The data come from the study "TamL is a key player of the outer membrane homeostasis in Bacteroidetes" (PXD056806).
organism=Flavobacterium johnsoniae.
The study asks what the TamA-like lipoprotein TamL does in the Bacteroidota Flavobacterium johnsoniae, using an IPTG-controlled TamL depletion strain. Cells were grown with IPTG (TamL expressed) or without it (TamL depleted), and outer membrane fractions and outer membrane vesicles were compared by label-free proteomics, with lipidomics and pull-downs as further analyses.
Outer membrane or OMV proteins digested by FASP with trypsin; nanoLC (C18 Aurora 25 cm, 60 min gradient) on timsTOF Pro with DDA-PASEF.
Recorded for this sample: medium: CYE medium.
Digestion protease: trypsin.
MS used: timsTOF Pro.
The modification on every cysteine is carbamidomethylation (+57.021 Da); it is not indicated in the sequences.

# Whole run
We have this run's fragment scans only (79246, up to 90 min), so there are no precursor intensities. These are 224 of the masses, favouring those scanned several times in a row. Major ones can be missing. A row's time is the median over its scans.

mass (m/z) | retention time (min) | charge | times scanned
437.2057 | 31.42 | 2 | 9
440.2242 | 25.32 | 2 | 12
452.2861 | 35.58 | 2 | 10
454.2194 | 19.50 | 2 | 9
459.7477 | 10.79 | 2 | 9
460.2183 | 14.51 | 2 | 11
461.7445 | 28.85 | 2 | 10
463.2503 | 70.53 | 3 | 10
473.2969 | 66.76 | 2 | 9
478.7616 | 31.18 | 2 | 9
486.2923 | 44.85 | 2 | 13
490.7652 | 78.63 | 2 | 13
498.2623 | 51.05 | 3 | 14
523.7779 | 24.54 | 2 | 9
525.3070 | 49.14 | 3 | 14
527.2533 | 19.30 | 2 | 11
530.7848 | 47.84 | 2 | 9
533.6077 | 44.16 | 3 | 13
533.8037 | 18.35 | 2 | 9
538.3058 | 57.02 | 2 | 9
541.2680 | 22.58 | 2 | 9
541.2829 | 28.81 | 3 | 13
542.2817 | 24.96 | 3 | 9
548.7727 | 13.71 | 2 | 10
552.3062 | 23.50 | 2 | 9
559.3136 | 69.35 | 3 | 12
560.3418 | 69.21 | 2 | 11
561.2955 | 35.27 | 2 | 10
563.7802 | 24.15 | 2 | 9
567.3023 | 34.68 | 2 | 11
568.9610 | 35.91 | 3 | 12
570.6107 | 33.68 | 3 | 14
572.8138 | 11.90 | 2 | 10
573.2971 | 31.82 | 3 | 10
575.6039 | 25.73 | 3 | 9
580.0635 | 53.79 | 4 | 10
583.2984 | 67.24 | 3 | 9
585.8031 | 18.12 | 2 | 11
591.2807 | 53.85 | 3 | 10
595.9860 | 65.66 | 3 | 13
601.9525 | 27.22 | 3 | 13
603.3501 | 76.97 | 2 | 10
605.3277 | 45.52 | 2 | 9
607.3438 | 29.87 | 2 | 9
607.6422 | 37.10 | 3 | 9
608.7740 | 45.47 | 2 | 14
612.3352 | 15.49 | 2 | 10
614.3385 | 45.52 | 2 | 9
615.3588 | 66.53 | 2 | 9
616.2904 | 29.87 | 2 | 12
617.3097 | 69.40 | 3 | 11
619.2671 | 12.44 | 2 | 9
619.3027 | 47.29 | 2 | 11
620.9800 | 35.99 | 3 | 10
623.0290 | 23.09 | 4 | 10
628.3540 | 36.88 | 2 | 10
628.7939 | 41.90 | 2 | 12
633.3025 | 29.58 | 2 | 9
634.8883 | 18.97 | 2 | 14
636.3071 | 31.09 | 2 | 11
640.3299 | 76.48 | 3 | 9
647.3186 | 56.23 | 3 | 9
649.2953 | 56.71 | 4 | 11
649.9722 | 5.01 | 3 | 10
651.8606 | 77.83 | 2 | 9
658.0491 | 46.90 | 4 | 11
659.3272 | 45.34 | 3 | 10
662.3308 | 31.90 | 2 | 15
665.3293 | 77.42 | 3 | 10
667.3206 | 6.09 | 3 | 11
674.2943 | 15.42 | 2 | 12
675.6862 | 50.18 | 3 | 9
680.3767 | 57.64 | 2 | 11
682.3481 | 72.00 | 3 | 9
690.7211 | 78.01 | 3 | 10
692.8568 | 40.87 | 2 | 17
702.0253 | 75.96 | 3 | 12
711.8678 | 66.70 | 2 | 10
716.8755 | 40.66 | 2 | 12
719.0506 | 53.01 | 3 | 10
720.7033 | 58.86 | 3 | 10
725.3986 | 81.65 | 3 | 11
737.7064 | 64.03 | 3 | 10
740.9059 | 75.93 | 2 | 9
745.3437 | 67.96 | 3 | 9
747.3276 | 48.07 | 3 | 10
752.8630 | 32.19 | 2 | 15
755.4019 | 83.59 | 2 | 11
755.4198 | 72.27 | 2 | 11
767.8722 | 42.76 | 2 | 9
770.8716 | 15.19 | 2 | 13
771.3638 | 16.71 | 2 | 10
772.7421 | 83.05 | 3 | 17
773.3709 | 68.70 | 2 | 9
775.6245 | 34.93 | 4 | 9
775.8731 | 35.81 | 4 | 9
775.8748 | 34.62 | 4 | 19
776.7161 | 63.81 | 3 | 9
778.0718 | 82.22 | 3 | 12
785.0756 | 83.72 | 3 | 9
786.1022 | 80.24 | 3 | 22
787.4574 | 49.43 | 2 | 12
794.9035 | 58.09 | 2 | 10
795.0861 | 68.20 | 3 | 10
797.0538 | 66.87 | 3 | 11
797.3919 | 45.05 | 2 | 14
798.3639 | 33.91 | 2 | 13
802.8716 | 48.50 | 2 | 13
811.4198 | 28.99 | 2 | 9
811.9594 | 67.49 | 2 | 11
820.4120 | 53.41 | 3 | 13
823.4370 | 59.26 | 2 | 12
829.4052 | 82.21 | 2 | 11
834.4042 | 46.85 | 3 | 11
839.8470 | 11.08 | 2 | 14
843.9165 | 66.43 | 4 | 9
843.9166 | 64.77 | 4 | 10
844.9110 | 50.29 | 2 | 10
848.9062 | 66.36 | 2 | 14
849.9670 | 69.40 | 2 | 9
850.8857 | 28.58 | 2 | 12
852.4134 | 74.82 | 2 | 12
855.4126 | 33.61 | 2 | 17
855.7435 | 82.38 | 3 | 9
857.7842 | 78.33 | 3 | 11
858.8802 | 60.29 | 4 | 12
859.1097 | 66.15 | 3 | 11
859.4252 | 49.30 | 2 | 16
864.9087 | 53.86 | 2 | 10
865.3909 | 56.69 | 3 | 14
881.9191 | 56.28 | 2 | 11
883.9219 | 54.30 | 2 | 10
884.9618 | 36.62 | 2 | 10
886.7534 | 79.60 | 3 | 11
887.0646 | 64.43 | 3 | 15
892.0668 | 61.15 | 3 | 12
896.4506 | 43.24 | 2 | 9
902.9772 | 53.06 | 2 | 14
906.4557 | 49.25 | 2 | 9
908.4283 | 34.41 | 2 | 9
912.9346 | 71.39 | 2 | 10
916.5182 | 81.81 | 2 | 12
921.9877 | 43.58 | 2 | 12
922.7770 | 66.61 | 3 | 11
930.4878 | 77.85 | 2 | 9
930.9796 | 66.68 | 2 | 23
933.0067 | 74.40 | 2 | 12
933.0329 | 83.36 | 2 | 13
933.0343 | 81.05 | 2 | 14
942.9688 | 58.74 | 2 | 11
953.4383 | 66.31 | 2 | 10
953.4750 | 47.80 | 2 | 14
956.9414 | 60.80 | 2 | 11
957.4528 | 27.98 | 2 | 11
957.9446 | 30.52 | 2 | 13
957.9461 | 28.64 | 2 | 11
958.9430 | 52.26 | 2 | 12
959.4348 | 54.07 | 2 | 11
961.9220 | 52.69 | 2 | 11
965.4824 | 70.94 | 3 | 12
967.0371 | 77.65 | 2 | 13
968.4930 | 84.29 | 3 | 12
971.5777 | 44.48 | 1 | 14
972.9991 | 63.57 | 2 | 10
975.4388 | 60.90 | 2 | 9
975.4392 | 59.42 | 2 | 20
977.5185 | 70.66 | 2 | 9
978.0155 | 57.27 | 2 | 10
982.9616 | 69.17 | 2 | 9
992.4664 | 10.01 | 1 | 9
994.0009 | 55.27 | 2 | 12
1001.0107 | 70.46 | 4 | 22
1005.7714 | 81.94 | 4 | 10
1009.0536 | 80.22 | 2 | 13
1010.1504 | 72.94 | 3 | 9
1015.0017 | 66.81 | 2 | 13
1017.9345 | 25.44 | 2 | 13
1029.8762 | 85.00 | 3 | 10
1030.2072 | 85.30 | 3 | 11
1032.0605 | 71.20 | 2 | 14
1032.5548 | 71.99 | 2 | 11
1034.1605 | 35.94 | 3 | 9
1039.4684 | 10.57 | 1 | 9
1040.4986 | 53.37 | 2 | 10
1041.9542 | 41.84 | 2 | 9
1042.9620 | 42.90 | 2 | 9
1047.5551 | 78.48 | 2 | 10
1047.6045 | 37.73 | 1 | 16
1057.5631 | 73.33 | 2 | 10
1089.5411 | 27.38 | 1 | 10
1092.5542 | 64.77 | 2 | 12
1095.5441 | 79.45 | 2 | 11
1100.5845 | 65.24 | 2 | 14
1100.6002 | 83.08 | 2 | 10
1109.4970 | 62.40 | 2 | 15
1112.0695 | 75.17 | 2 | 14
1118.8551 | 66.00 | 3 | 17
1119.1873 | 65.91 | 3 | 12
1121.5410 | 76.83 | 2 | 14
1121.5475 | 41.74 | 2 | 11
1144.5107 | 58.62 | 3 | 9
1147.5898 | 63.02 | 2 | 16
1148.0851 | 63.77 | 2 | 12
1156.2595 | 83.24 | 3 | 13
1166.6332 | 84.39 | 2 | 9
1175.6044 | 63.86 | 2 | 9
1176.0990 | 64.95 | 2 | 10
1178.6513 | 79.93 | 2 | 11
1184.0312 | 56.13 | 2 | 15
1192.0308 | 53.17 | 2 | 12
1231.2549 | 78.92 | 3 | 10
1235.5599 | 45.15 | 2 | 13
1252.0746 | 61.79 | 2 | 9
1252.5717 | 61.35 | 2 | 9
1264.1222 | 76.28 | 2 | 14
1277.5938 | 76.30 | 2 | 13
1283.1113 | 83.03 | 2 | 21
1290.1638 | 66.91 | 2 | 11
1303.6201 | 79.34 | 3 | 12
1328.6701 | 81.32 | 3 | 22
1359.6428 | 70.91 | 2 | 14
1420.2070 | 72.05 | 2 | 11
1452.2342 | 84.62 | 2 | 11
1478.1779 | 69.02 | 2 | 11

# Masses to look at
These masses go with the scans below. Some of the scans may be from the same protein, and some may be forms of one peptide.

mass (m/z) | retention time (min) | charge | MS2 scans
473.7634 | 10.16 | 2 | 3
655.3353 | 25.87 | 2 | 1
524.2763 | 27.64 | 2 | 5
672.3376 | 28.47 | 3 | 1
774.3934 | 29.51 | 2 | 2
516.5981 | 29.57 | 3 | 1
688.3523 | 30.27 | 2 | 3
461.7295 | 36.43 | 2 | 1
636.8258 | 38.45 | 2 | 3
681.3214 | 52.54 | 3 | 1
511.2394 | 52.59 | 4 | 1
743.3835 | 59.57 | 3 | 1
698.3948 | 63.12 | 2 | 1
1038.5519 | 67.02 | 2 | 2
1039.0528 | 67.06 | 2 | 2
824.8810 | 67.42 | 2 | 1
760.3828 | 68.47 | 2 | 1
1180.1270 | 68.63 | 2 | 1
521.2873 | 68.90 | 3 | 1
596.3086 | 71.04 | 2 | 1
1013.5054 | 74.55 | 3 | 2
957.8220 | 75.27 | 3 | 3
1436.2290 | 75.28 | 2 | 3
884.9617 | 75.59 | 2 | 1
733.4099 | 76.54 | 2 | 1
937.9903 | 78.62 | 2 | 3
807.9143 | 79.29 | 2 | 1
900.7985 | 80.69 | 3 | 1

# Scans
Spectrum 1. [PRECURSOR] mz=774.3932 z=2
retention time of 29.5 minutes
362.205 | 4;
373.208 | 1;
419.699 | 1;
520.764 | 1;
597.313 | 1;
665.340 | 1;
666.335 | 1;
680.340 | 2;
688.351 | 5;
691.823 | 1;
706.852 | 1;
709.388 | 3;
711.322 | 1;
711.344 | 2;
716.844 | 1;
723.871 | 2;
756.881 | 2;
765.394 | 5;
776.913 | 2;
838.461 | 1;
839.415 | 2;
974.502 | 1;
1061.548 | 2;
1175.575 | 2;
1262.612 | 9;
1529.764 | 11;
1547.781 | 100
Peptide matches:
1. TAISNSHQLSFSGAK (confidence 99%)
Assignments:
362.21 y4
373.21 b4
688.35 y13^2
709.39 y7
711.34 b7
723.87 y14^2
765.39 precursor-H2O^2
839.42 b8
974.50 y9
1061.55 y10
1175.58 y11
1262.61 y12
1547.78 precursor

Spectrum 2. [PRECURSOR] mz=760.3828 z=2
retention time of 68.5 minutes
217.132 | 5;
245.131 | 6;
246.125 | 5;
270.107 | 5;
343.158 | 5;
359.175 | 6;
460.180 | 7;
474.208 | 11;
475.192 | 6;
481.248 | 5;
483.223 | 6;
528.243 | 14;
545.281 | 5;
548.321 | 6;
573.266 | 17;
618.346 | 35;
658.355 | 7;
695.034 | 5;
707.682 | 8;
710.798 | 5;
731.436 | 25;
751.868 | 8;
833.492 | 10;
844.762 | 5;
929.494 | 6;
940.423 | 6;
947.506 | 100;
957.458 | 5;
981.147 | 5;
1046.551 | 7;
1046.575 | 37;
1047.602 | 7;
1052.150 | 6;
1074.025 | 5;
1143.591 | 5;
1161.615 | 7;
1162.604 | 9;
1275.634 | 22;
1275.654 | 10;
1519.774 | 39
Peptide matches:
1. MLNDVDTIADLTAK (confidence 90%)
Assignments:
245.13 b2
359.18 b3
474.21 b4
573.27 b5
618.35 y6
731.44 y7
751.87 precursor-NH3^2
929.49 y9-H2O
947.51 y9
1046.58 y10
1143.59 y11-H2O
1161.62 y11
1275.63 y12
1519.77 precursor

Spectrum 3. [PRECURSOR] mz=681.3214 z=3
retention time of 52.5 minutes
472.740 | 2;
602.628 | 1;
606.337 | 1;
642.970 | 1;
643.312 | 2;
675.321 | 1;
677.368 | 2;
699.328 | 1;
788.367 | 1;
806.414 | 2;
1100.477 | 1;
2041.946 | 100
Peptide matches:
1. DRNDEVSPWHEAFVNAR (confidence 60%)
Assignments:
606.34 y5
675.32 precursor-H2O^3
677.37 y6
806.41 y7
2041.95 precursor

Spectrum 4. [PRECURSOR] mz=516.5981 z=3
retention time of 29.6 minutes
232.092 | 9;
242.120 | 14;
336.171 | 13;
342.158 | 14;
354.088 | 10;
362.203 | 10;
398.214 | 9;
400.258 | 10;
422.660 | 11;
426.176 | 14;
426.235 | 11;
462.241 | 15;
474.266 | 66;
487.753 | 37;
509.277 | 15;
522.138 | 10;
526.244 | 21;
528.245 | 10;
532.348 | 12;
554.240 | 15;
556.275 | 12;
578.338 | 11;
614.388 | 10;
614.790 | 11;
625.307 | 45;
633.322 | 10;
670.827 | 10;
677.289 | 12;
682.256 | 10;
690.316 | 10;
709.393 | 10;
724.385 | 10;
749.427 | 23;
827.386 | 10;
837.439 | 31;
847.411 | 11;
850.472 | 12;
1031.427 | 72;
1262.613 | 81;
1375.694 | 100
Same neutral mass as scan 1, at another charge and at about the same time. Shared peaks include that scan's y4, y7 and y12.
Peptide matches:
1. TAISNSHQLSFSGAK (confidence 99%)
Assignments:
362.20 y4
426.18 internal SNSH
487.75 y9^2
509.28 y5
556.28 b6-H2O
709.39 y7
837.44 y8
1262.61 y12
1375.69 y13

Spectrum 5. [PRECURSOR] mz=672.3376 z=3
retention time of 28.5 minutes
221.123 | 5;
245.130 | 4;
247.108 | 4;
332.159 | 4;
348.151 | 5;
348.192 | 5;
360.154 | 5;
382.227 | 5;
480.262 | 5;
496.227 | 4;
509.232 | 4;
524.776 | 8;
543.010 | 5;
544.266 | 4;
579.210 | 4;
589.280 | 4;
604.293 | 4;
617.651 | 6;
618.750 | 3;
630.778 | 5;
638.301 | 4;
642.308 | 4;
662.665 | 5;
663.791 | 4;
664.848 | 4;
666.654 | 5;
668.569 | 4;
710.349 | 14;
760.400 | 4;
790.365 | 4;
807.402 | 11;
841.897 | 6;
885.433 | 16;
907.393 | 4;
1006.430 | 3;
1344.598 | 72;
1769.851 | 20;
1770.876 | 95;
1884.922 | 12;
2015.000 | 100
Peptide matches:
1. MLHNESQKHESIFTSVK (confidence 90%)
Assignments:
245.13 b2
348.15 b6-NH3^2
348.19 internal SIF
382.23 y7-H2O^2
496.23 b4
544.27 b9-H2O^2
666.65 precursor-NH3^3
760.40 y13^2
841.90 b14^2
885.43 b15^2
1769.85 b15
1770.88 y15
2015.00 precursor

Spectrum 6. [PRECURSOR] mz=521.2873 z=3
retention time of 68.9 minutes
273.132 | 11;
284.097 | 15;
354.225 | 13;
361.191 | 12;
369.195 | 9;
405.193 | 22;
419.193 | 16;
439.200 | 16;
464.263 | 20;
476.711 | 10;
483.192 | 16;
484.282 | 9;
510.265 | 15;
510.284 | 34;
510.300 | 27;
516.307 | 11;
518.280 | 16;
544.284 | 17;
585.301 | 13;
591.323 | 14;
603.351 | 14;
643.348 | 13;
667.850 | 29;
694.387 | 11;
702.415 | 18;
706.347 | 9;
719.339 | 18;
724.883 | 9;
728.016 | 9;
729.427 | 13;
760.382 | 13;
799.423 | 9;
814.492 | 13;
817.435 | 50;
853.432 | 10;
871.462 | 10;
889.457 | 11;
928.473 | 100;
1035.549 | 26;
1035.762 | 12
Peptide matches:
1. LNWLFADANKIEK (confidence 90%)
Assignments:
510.27 b4-NH3
518.28 y9^2
667.85 y11^2
702.42 y6
724.88 y12^2
799.42 y7-H2O
817.44 y7
871.46 y8-NH3
1035.55 y9

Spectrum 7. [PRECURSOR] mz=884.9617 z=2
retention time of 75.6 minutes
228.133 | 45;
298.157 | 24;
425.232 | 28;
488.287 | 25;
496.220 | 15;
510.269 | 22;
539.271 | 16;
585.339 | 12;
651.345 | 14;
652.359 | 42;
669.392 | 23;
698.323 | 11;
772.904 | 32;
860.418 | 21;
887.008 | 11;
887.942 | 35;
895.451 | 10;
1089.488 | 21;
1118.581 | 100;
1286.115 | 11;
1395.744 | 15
Peptide matches:
1. NIFLYPDLVEFKDR (confidence 60%)
Assignments:
228.13 b2
488.29 b4
651.35 b5
1118.58 y9

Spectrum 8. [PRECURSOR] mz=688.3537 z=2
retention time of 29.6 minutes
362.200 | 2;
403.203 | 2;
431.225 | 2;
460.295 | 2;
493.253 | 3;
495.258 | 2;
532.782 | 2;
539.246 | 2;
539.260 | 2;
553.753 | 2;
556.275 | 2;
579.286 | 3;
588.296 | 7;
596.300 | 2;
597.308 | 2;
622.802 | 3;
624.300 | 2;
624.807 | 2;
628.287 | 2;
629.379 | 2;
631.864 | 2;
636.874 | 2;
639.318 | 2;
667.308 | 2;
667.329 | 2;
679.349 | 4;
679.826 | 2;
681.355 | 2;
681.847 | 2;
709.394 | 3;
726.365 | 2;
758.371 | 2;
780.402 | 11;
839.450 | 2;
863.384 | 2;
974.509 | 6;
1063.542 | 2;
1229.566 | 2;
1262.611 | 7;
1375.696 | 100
Compared with scan 1, the neutral mass is about 172.08 Da lighter. The peaks in common include that scan's y4, y7, y9 and y12. Shifted by that mass: that scan's b7 to 539.26 (b5 here).
Peptide matches:
1. ISNSHQLSFSGAK (confidence 99%)
Assignments:
362.20 y4
539.26 b5
579.29 y6-NH3
588.30 y11^2
596.30 y6
622.80 y12-H2O^2
667.31 b6
679.35 precursor-H2O^2
679.83 precursor-NH3^2
709.39 y7
780.40 b7
974.51 y9
1262.61 y12
1375.70 precursor

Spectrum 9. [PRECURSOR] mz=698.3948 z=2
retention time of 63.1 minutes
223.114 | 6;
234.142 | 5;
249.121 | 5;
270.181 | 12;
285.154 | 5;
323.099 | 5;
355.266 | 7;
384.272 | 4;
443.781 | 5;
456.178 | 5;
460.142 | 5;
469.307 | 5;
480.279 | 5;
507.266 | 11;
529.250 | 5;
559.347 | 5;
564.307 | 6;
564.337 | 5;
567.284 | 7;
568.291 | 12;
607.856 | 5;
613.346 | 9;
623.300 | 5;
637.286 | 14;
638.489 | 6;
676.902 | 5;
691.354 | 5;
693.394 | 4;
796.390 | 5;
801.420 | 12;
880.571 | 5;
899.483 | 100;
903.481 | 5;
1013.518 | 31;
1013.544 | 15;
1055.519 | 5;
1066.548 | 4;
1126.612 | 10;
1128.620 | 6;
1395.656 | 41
Peptide matches:
1. GIVINPQDDLIAK (confidence 90%)
Assignments:
270.18 b3
480.28 b5-NH3
507.27 y9^2
559.35 y5
613.35 y11^2
899.48 y8
1013.52 y9
1126.61 y10

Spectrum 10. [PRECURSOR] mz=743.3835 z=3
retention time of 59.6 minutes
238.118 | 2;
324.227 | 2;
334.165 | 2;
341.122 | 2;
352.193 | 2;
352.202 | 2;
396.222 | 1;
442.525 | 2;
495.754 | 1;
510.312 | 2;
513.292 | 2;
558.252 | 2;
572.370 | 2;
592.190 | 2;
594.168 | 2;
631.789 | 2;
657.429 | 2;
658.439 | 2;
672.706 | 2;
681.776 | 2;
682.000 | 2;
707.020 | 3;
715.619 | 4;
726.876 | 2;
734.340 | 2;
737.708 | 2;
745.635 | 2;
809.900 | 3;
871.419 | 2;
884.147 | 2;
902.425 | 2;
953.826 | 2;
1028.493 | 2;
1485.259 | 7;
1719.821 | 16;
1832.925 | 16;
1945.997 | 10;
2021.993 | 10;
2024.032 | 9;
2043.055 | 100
Peptide matches:
1. GQPLITGSVLTFEHSENDRK (confidence 80%)
Assignments:
324.23 internal PLI
396.22 b4
631.79 y10^2
737.71 precursor-NH3^3
809.90 y14^2
1719.82 y15
1832.93 y16
1946.00 y17
2043.06 y18

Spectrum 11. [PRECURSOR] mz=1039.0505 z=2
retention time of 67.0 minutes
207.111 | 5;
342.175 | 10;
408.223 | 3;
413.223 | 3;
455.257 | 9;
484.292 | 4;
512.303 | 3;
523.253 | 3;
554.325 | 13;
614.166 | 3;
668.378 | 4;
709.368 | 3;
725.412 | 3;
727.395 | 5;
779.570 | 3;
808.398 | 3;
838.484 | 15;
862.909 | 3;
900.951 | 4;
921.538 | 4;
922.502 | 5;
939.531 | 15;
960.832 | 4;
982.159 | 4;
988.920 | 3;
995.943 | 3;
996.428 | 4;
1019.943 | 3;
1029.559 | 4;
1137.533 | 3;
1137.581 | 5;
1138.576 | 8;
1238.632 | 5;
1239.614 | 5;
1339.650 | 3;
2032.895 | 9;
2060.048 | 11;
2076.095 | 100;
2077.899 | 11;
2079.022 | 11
Peptide matches: no confident match

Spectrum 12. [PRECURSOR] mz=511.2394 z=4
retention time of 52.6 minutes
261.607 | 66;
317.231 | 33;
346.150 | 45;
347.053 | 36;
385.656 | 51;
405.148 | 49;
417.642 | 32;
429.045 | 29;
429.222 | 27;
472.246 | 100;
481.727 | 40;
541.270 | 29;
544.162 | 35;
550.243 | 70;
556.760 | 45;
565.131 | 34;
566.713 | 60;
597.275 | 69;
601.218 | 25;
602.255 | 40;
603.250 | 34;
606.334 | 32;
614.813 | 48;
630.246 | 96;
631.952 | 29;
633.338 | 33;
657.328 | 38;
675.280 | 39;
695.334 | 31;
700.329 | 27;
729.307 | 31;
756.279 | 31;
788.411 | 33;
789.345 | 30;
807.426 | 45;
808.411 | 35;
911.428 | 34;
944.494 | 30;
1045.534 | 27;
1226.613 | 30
Peptide matches:
1. DRNDEVSPWHEAFVNAR (confidence 90%)
Assignments:
472.25 y8^2
550.24 b9^2
556.76 y9-NH3^2
602.26 a5
606.33 y5
630.25 b5
657.33 y11^2
729.31 b6
788.41 y7-H2O
1226.61 y10

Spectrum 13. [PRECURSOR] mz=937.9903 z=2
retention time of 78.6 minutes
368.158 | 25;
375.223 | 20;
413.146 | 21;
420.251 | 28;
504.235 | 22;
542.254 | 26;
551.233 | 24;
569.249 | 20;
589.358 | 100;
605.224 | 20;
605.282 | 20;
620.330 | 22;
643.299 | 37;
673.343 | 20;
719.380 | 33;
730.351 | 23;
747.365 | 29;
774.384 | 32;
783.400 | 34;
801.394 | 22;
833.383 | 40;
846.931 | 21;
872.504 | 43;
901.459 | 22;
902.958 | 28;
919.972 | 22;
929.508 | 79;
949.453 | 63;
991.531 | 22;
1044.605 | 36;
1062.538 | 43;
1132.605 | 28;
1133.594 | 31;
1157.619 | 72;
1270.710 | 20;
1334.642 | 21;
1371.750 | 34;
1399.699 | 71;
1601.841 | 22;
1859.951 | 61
Peptide matches:
1. ATTTETLDLGPWTLDIK (confidence 99%)
Assignments:
375.22 y3
504.24 b5
589.36 y5
605.28 b6
833.38 b8
872.50 y7
929.51 y8
1157.62 y10
1270.71 y11
1371.75 y12
1601.84 y14

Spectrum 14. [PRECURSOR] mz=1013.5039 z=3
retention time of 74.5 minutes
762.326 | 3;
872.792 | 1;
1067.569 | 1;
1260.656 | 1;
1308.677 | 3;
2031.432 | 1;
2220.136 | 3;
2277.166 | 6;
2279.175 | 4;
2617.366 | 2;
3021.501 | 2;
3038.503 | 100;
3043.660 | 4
Peptide matches:
1. SGYDPEIGSFNQNVLLSGIDNGRYPVAR (confidence 60%)
Assignments:
762.33 b7
1308.68 y24^2
2220.14 y20
2277.17 y21
3038.50 precursor

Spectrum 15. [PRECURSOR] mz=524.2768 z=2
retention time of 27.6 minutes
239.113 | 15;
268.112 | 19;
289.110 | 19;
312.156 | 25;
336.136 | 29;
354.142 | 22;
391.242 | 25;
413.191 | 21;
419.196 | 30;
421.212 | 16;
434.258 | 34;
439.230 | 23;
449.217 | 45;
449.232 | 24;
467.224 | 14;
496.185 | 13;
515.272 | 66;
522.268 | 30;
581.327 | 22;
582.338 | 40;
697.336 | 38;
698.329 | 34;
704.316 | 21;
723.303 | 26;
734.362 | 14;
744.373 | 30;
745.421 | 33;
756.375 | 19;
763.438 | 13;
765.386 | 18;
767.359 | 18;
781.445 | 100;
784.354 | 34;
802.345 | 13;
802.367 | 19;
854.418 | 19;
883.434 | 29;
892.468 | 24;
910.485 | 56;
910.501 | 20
Peptide matches:
1. HESIFTSVK (confidence 99%)
Assignments:
239.11 a2
354.14 b3
434.26 y4
439.23 a4
449.22 b4-H2O
467.22 b4
515.27 precursor-H2O^2
581.33 y5
697.34 b6-H2O
763.44 y7-H2O
781.45 y7
784.35 b7-H2O
802.37 b7
883.43 b8-H2O
892.47 y8-H2O
910.49 y8

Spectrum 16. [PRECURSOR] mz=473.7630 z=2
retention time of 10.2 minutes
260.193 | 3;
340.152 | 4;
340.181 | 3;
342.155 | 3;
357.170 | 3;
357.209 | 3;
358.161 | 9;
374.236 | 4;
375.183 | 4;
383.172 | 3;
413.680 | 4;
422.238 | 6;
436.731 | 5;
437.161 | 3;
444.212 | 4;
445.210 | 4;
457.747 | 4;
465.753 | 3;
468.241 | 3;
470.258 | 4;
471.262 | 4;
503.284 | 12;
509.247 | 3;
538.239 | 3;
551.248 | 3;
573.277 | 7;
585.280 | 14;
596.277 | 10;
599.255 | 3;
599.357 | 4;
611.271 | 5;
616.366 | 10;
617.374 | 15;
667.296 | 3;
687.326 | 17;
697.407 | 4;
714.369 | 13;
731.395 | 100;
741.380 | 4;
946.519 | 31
Peptide matches:
1. SKDIENLK (confidence 99%)
Assignments:
260.19 y2
357.21 y3-NH3
358.16 internal DIE
374.24 y3
470.26 internal IENL
503.28 y4
573.28 b5
616.37 y5
687.33 b6
714.37 y6-NH3
731.40 y6
946.52 precursor

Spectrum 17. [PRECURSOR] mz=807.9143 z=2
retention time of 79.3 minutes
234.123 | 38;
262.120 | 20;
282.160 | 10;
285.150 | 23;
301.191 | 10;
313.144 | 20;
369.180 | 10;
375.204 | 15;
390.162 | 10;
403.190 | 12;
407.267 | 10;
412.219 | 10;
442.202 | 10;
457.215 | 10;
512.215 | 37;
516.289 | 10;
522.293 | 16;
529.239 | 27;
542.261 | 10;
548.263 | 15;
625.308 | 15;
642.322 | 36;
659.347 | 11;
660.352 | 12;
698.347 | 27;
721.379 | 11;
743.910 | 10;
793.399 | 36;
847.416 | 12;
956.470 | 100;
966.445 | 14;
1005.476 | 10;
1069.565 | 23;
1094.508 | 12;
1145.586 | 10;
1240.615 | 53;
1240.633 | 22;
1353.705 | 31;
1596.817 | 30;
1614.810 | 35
Peptide matches:
1. NFLGNIYAEADIFK (confidence 99%)
Assignments:
234.12 a2
262.12 b2
375.20 b3
407.27 y3
522.29 y4
529.24 b5-NH3
642.32 b6-NH3
659.35 b6
793.40 y7
956.47 y8
1005.48 b9-NH3
1069.57 y9
1240.62 y11
1353.71 y12
1614.81 precursor

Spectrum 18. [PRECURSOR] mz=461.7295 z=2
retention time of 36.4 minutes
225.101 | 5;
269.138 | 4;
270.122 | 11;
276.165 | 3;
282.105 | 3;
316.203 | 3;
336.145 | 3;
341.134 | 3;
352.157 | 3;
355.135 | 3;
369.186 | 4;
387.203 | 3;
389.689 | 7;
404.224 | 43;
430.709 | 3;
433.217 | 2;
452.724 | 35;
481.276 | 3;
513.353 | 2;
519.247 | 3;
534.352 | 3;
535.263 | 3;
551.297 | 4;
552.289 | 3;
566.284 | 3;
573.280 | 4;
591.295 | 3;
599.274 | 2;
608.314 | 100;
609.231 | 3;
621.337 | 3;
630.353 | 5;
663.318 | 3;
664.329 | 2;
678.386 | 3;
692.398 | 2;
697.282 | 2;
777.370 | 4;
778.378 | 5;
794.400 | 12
Peptide matches:
1. QWGFQTR (confidence 99%)
Assignments:
276.17 y2
355.14 b3-NH3
387.20 y3-NH3
404.22 y3
452.72 precursor-H2O^2
551.30 y4
591.30 y5-NH3
608.31 y5
777.37 y6-NH3
794.40 y6

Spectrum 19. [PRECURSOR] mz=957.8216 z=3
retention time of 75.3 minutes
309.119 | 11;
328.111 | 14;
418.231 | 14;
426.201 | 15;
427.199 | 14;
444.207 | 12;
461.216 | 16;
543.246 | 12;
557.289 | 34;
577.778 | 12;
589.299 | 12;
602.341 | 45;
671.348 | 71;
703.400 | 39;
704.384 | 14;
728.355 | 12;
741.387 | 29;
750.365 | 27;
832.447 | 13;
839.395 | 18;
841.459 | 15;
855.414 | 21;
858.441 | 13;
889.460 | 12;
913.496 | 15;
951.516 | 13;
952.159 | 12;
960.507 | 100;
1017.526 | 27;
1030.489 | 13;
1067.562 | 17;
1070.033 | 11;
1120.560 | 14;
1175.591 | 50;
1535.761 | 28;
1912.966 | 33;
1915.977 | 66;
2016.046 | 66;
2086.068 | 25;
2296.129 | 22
Peptide matches:
1. DQTVLNNAPLQFGQAVGTGAGETALGDVK (confidence 90%)
Assignments:
328.11 b3-NH3
418.23 y4
426.20 b4-H2O
444.21 b4
461.22 internal QFGQ
557.29 b5
602.34 y6
671.35 b6
703.40 y7
832.45 y8
839.40 b8-NH3
889.46 y9
952.16 precursor-NH3^3
960.51 y10
1017.53 y11
1175.59 y13
2016.05 y21

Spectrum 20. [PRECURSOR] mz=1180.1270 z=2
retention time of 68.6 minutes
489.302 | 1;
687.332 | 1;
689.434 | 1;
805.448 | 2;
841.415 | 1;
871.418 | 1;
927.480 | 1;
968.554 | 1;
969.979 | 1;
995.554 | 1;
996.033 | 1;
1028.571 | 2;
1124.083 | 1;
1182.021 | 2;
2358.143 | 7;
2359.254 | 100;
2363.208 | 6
Peptide matches:
1. ITGIVSDDKGMTIPGANISVVGSK (confidence 60%)
Assignments:
489.30 y5
927.48 b19-NH3^2
1028.57 y11
2359.25 precursor

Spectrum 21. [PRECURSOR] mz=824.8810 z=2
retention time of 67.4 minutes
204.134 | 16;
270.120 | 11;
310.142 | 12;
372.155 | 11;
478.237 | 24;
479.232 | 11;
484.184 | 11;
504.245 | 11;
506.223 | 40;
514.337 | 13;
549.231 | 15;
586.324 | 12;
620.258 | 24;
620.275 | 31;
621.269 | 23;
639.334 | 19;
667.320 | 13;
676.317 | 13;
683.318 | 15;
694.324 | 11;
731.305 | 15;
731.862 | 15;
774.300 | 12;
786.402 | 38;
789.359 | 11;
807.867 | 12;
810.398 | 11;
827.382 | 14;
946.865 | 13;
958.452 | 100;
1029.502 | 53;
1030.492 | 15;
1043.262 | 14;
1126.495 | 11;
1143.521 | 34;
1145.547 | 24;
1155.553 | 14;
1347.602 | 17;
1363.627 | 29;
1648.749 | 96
Peptide matches:
1. ADVGYNAGDFESYLK (confidence 99%)
Assignments:
506.22 b5
620.28 b6
639.33 y5
731.31 b8-NH3
786.40 y6
789.36 y14^2
958.45 y8
1029.50 y9
1126.50 y10-NH3
1143.52 y10
1363.63 y12
1648.75 precursor

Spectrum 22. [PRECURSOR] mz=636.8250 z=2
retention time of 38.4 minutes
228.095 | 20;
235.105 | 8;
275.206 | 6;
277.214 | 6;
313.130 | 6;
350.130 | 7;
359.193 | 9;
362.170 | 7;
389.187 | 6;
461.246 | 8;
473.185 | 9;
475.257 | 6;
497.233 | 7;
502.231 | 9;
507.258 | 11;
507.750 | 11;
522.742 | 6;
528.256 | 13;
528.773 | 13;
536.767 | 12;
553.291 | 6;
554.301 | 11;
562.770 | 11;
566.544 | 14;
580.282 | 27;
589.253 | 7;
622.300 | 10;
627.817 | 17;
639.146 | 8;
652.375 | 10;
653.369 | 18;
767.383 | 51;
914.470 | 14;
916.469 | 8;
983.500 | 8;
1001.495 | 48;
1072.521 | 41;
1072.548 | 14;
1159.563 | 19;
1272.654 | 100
Peptide matches:
1. LSASFDVYDKK (confidence 99%)
Assignments:
235.11 internal SF
275.21 y2
350.13 internal SFD
359.19 b4
362.17 internal FDV
528.26 y9-NH3^2
536.77 y9^2
553.29 y4
580.28 y10^2
627.82 precursor-H2O^2
652.38 y5
767.38 y6
914.47 y7
983.50 y8-H2O
1001.50 y8
1072.52 y9
1159.56 y10

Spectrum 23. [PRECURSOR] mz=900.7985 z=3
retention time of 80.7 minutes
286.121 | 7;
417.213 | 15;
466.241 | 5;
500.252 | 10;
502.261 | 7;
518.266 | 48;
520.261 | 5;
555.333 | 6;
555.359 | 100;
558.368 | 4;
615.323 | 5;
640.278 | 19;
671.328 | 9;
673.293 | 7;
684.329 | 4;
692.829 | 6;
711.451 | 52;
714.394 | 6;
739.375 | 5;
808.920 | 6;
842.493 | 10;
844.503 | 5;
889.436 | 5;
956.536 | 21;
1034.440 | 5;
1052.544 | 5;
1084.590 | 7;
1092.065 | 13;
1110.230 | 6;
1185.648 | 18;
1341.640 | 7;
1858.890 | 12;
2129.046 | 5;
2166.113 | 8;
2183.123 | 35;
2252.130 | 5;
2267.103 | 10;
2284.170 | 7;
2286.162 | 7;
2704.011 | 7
Peptide matches:
1. ATMITPWSTNAVEITQNMGVPGIIR (confidence 90%)
Assignments:
286.12 b3-H2O
417.21 b4
500.25 b5-H2O
518.27 b5
555.36 y5
615.32 b6
711.45 y7
714.39 y13^2
842.49 y8
956.54 y9
1084.59 y10
1092.07 y20^2
1185.65 y11
1858.89 b17
2166.11 y20-NH3
2183.12 y20
2284.17 y21

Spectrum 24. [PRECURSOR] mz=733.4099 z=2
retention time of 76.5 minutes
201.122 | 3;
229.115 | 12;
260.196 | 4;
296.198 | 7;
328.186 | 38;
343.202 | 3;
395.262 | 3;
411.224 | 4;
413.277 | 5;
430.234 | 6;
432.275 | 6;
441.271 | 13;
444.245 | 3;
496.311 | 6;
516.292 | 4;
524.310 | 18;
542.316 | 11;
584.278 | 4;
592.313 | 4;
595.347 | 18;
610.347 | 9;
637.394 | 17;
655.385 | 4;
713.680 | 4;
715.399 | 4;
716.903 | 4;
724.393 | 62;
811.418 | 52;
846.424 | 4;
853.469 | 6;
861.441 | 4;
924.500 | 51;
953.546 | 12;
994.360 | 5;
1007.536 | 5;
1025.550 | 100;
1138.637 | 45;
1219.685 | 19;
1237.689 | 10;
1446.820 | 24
Peptide matches:
1. LDVLTLSEYATLK (confidence 99%)
Assignments:
201.12 a2
229.12 b2
260.20 y2
328.19 b3
413.28 a4
432.28 y4
441.27 b4
524.31 b5-H2O
542.32 b5
595.35 y5
610.35 y11-H2O^2
637.39 b6-H2O
724.39 y6
811.42 y7
853.47 b8-H2O
924.50 y8
1007.54 y9-H2O
1025.55 y9
1138.64 y10
1219.69 y11-H2O
1237.69 y11

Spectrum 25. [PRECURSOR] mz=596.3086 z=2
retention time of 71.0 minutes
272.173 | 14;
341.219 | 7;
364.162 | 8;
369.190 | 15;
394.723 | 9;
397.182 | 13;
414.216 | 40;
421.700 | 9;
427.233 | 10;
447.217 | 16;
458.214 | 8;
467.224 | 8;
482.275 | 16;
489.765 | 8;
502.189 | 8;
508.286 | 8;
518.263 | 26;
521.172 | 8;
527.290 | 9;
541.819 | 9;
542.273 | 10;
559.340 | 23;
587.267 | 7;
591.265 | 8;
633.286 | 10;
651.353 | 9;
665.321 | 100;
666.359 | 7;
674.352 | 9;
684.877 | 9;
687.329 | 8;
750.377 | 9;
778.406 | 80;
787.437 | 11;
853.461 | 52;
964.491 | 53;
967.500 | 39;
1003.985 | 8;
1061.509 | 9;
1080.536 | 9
Peptide matches:
1. LNWLFADANK (confidence 99%)
Assignments:
397.18 b3-NH3
414.22 b3
447.22 y4
518.26 y5
527.29 b4
665.32 y6
778.41 y7
964.49 y8
1061.51 y9-NH3

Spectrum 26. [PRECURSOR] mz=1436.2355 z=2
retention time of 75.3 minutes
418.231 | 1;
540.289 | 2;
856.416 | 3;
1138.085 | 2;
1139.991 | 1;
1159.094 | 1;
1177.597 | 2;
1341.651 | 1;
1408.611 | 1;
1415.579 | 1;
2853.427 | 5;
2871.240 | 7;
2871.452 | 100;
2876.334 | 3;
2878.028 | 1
Peptide matches:
1. DQTVLNNAPLQFGQAVGTGAGETALGDVK (confidence 60%)
Assignments:
418.23 y4
856.42 b8
1177.60 b11-NH3
2871.45 precursor

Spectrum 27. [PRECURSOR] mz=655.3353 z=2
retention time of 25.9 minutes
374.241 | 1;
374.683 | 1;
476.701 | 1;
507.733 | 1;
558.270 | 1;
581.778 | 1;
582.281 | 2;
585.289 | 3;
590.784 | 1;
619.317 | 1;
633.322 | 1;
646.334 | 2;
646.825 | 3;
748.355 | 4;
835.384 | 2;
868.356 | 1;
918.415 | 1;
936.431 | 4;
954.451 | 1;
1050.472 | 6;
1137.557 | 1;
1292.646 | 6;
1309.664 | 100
Peptide matches:
1. RQNWYSTNIK (confidence 99%)
Assignments:
374.24 y3
374.68 b5^2
582.28 b9^2
585.29 b4
646.33 precursor-H2O^2
646.83 precursor-NH3^2
748.36 b5
835.38 b6
918.42 b7-H2O
936.43 b7
1050.47 b8
1309.66 precursor

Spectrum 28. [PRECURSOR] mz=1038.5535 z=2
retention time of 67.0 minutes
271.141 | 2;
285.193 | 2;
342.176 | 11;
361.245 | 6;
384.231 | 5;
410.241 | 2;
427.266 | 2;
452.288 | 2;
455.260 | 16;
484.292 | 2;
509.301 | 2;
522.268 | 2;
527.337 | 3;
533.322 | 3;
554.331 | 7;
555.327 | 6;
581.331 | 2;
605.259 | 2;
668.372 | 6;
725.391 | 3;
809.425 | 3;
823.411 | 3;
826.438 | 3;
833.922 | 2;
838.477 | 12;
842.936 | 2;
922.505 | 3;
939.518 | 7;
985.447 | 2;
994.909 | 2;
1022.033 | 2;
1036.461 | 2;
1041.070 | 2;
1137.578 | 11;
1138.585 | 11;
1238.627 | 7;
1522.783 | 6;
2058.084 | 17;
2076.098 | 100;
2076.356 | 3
Peptide matches:
1. AAGAAIVNGLTPETNYTATLK (confidence 99%)
Assignments:
271.14 b4
342.18 b5
361.25 y3
427.27 a6
455.26 b6
533.32 y5
554.33 b7
605.26 internal PETNY
668.37 b8
725.39 b9
838.48 b10
922.51 b11-NH3
939.52 b11
1137.58 y10
1138.59 y10 M+1
1238.63 y11
1522.78 y14
2076.10 precursor

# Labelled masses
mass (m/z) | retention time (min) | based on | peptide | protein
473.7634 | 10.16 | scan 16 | SKDIENLK | TonB-linked outer membrane protein, SusC/RagA family (A0A1M5JH18)
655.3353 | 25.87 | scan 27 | RQNWYSTNIK | TonB-linked outer membrane protein, SusC/RagA family (A0A1M5JH18)
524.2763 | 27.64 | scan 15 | HESIFTSVK | purL
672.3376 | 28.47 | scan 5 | MLHNESQKHESIFTSVK | purL
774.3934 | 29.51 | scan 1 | TAISNSHQLSFSGAK | TonB-linked outer membrane protein, SusC/RagA family (A0A1M5JH18)
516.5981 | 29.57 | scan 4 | TAISNSHQLSFSGAK | TonB-linked outer membrane protein, SusC/RagA family (A0A1M5JH18)
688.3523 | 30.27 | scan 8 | ISNSHQLSFSGAK | TonB-linked outer membrane protein, SusC/RagA family (A0A1M5JH18)
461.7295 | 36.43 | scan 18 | QWGFQTR | TonB-linked outer membrane protein, SusC/RagA family (A0A1M5JH18)
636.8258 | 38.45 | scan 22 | LSASFDVYDKK | TonB-linked outer membrane protein, SusC/RagA family (A0A1M5JH18)
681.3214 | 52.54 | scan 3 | DRNDEVSPWHEAFVNAR (uncertain) | purL, if the peptide is right
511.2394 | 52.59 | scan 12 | DRNDEVSPWHEAFVNAR | purL
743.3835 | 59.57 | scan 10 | GQPLITGSVLTFEHSENDRK (uncertain) | purL, if the peptide is right
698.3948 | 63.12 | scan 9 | GIVINPQDDLIAK | Fibronectin, type III domain protein (A5FNJ9)
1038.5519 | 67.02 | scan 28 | AAGAAIVNGLTPETNYTATLK | Fibronectin, type III domain protein (A5FNJ9)
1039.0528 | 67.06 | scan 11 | not assigned | -
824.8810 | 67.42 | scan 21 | ADVGYNAGDFESYLK | purL
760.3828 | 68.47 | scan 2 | MLNDVDTIADLTAK | KpsF/GutQ family protein (A5FNA5)
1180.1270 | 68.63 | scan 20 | ITGIVSDDKGMTIPGANISVVGSK (uncertain) | TonB-linked outer membrane protein, SusC/RagA family (A0A1M5JH18), if the peptide is right
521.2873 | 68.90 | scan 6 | LNWLFADANKIEK | purL
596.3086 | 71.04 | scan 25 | LNWLFADANK | purL
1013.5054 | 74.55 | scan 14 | SGYDPEIGSFNQNVLLSGIDNGRYPVAR (uncertain) | TonB-linked outer membrane protein, SusC/RagA family (A0A1M5JH18), if the peptide is right
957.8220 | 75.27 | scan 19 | DQTVLNNAPLQFGQAVGTGAGETALGDVK | TonB-linked outer membrane protein, SusC/RagA family (A0A1M5JH18)
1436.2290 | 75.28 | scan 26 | DQTVLNNAPLQFGQAVGTGAGETALGDVK (uncertain) | TonB-linked outer membrane protein, SusC/RagA family (A0A1M5JH18), if the peptide is right
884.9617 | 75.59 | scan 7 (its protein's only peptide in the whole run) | NIFLYPDLVEFKDR (uncertain) | Uncharacterized protein (A5FJR0), if the peptide is right (rests on one peptide)
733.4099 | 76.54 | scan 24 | LDVLTLSEYATLK | TonB-linked outer membrane protein, SusC/RagA family (A0A1M5JH18)
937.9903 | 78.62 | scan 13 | ATTTETLDLGPWTLDIK | purL
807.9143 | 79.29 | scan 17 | NFLGNIYAEADIFK | TonB-linked outer membrane protein, SusC/RagA family (A0A1M5JH18)
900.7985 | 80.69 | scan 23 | ATMITPWSTNAVEITQNMGVPGIIR | purL

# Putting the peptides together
- Scans 1, 4, 8, 16, 17, 18, 19, 22, 24 and 27: 9 peptides of TonB-linked outer membrane protein, SusC/RagA family (SAMN05444388_102529, A0A1M5JH18). These scans cover residues 133-140, 288-300, 306-312, 334-348, 462-475, 515-524, 718-728 and 842-870 of its 1059 residues. Scans 14, 20 and 26 may belong here too.
- Scans 5, 6, 12, 13, 15, 21, 23 and 25: 8 peptides of Phosphoribosylformylglycinamidine synthase (purL, A5FAQ1). These scans cover residues 29-41, 53-77, 570-584, 898-914, 1088-1104 and 1195-1211 of its 1217 residues. Scans 3 and 10 may belong here too.
- Scans 9 and 28: 2 peptides of Fibronectin, type III domain protein (Fjoh_0183, A5FNJ9). These scans cover residues 181-201 and 221-233 of its 522 residues.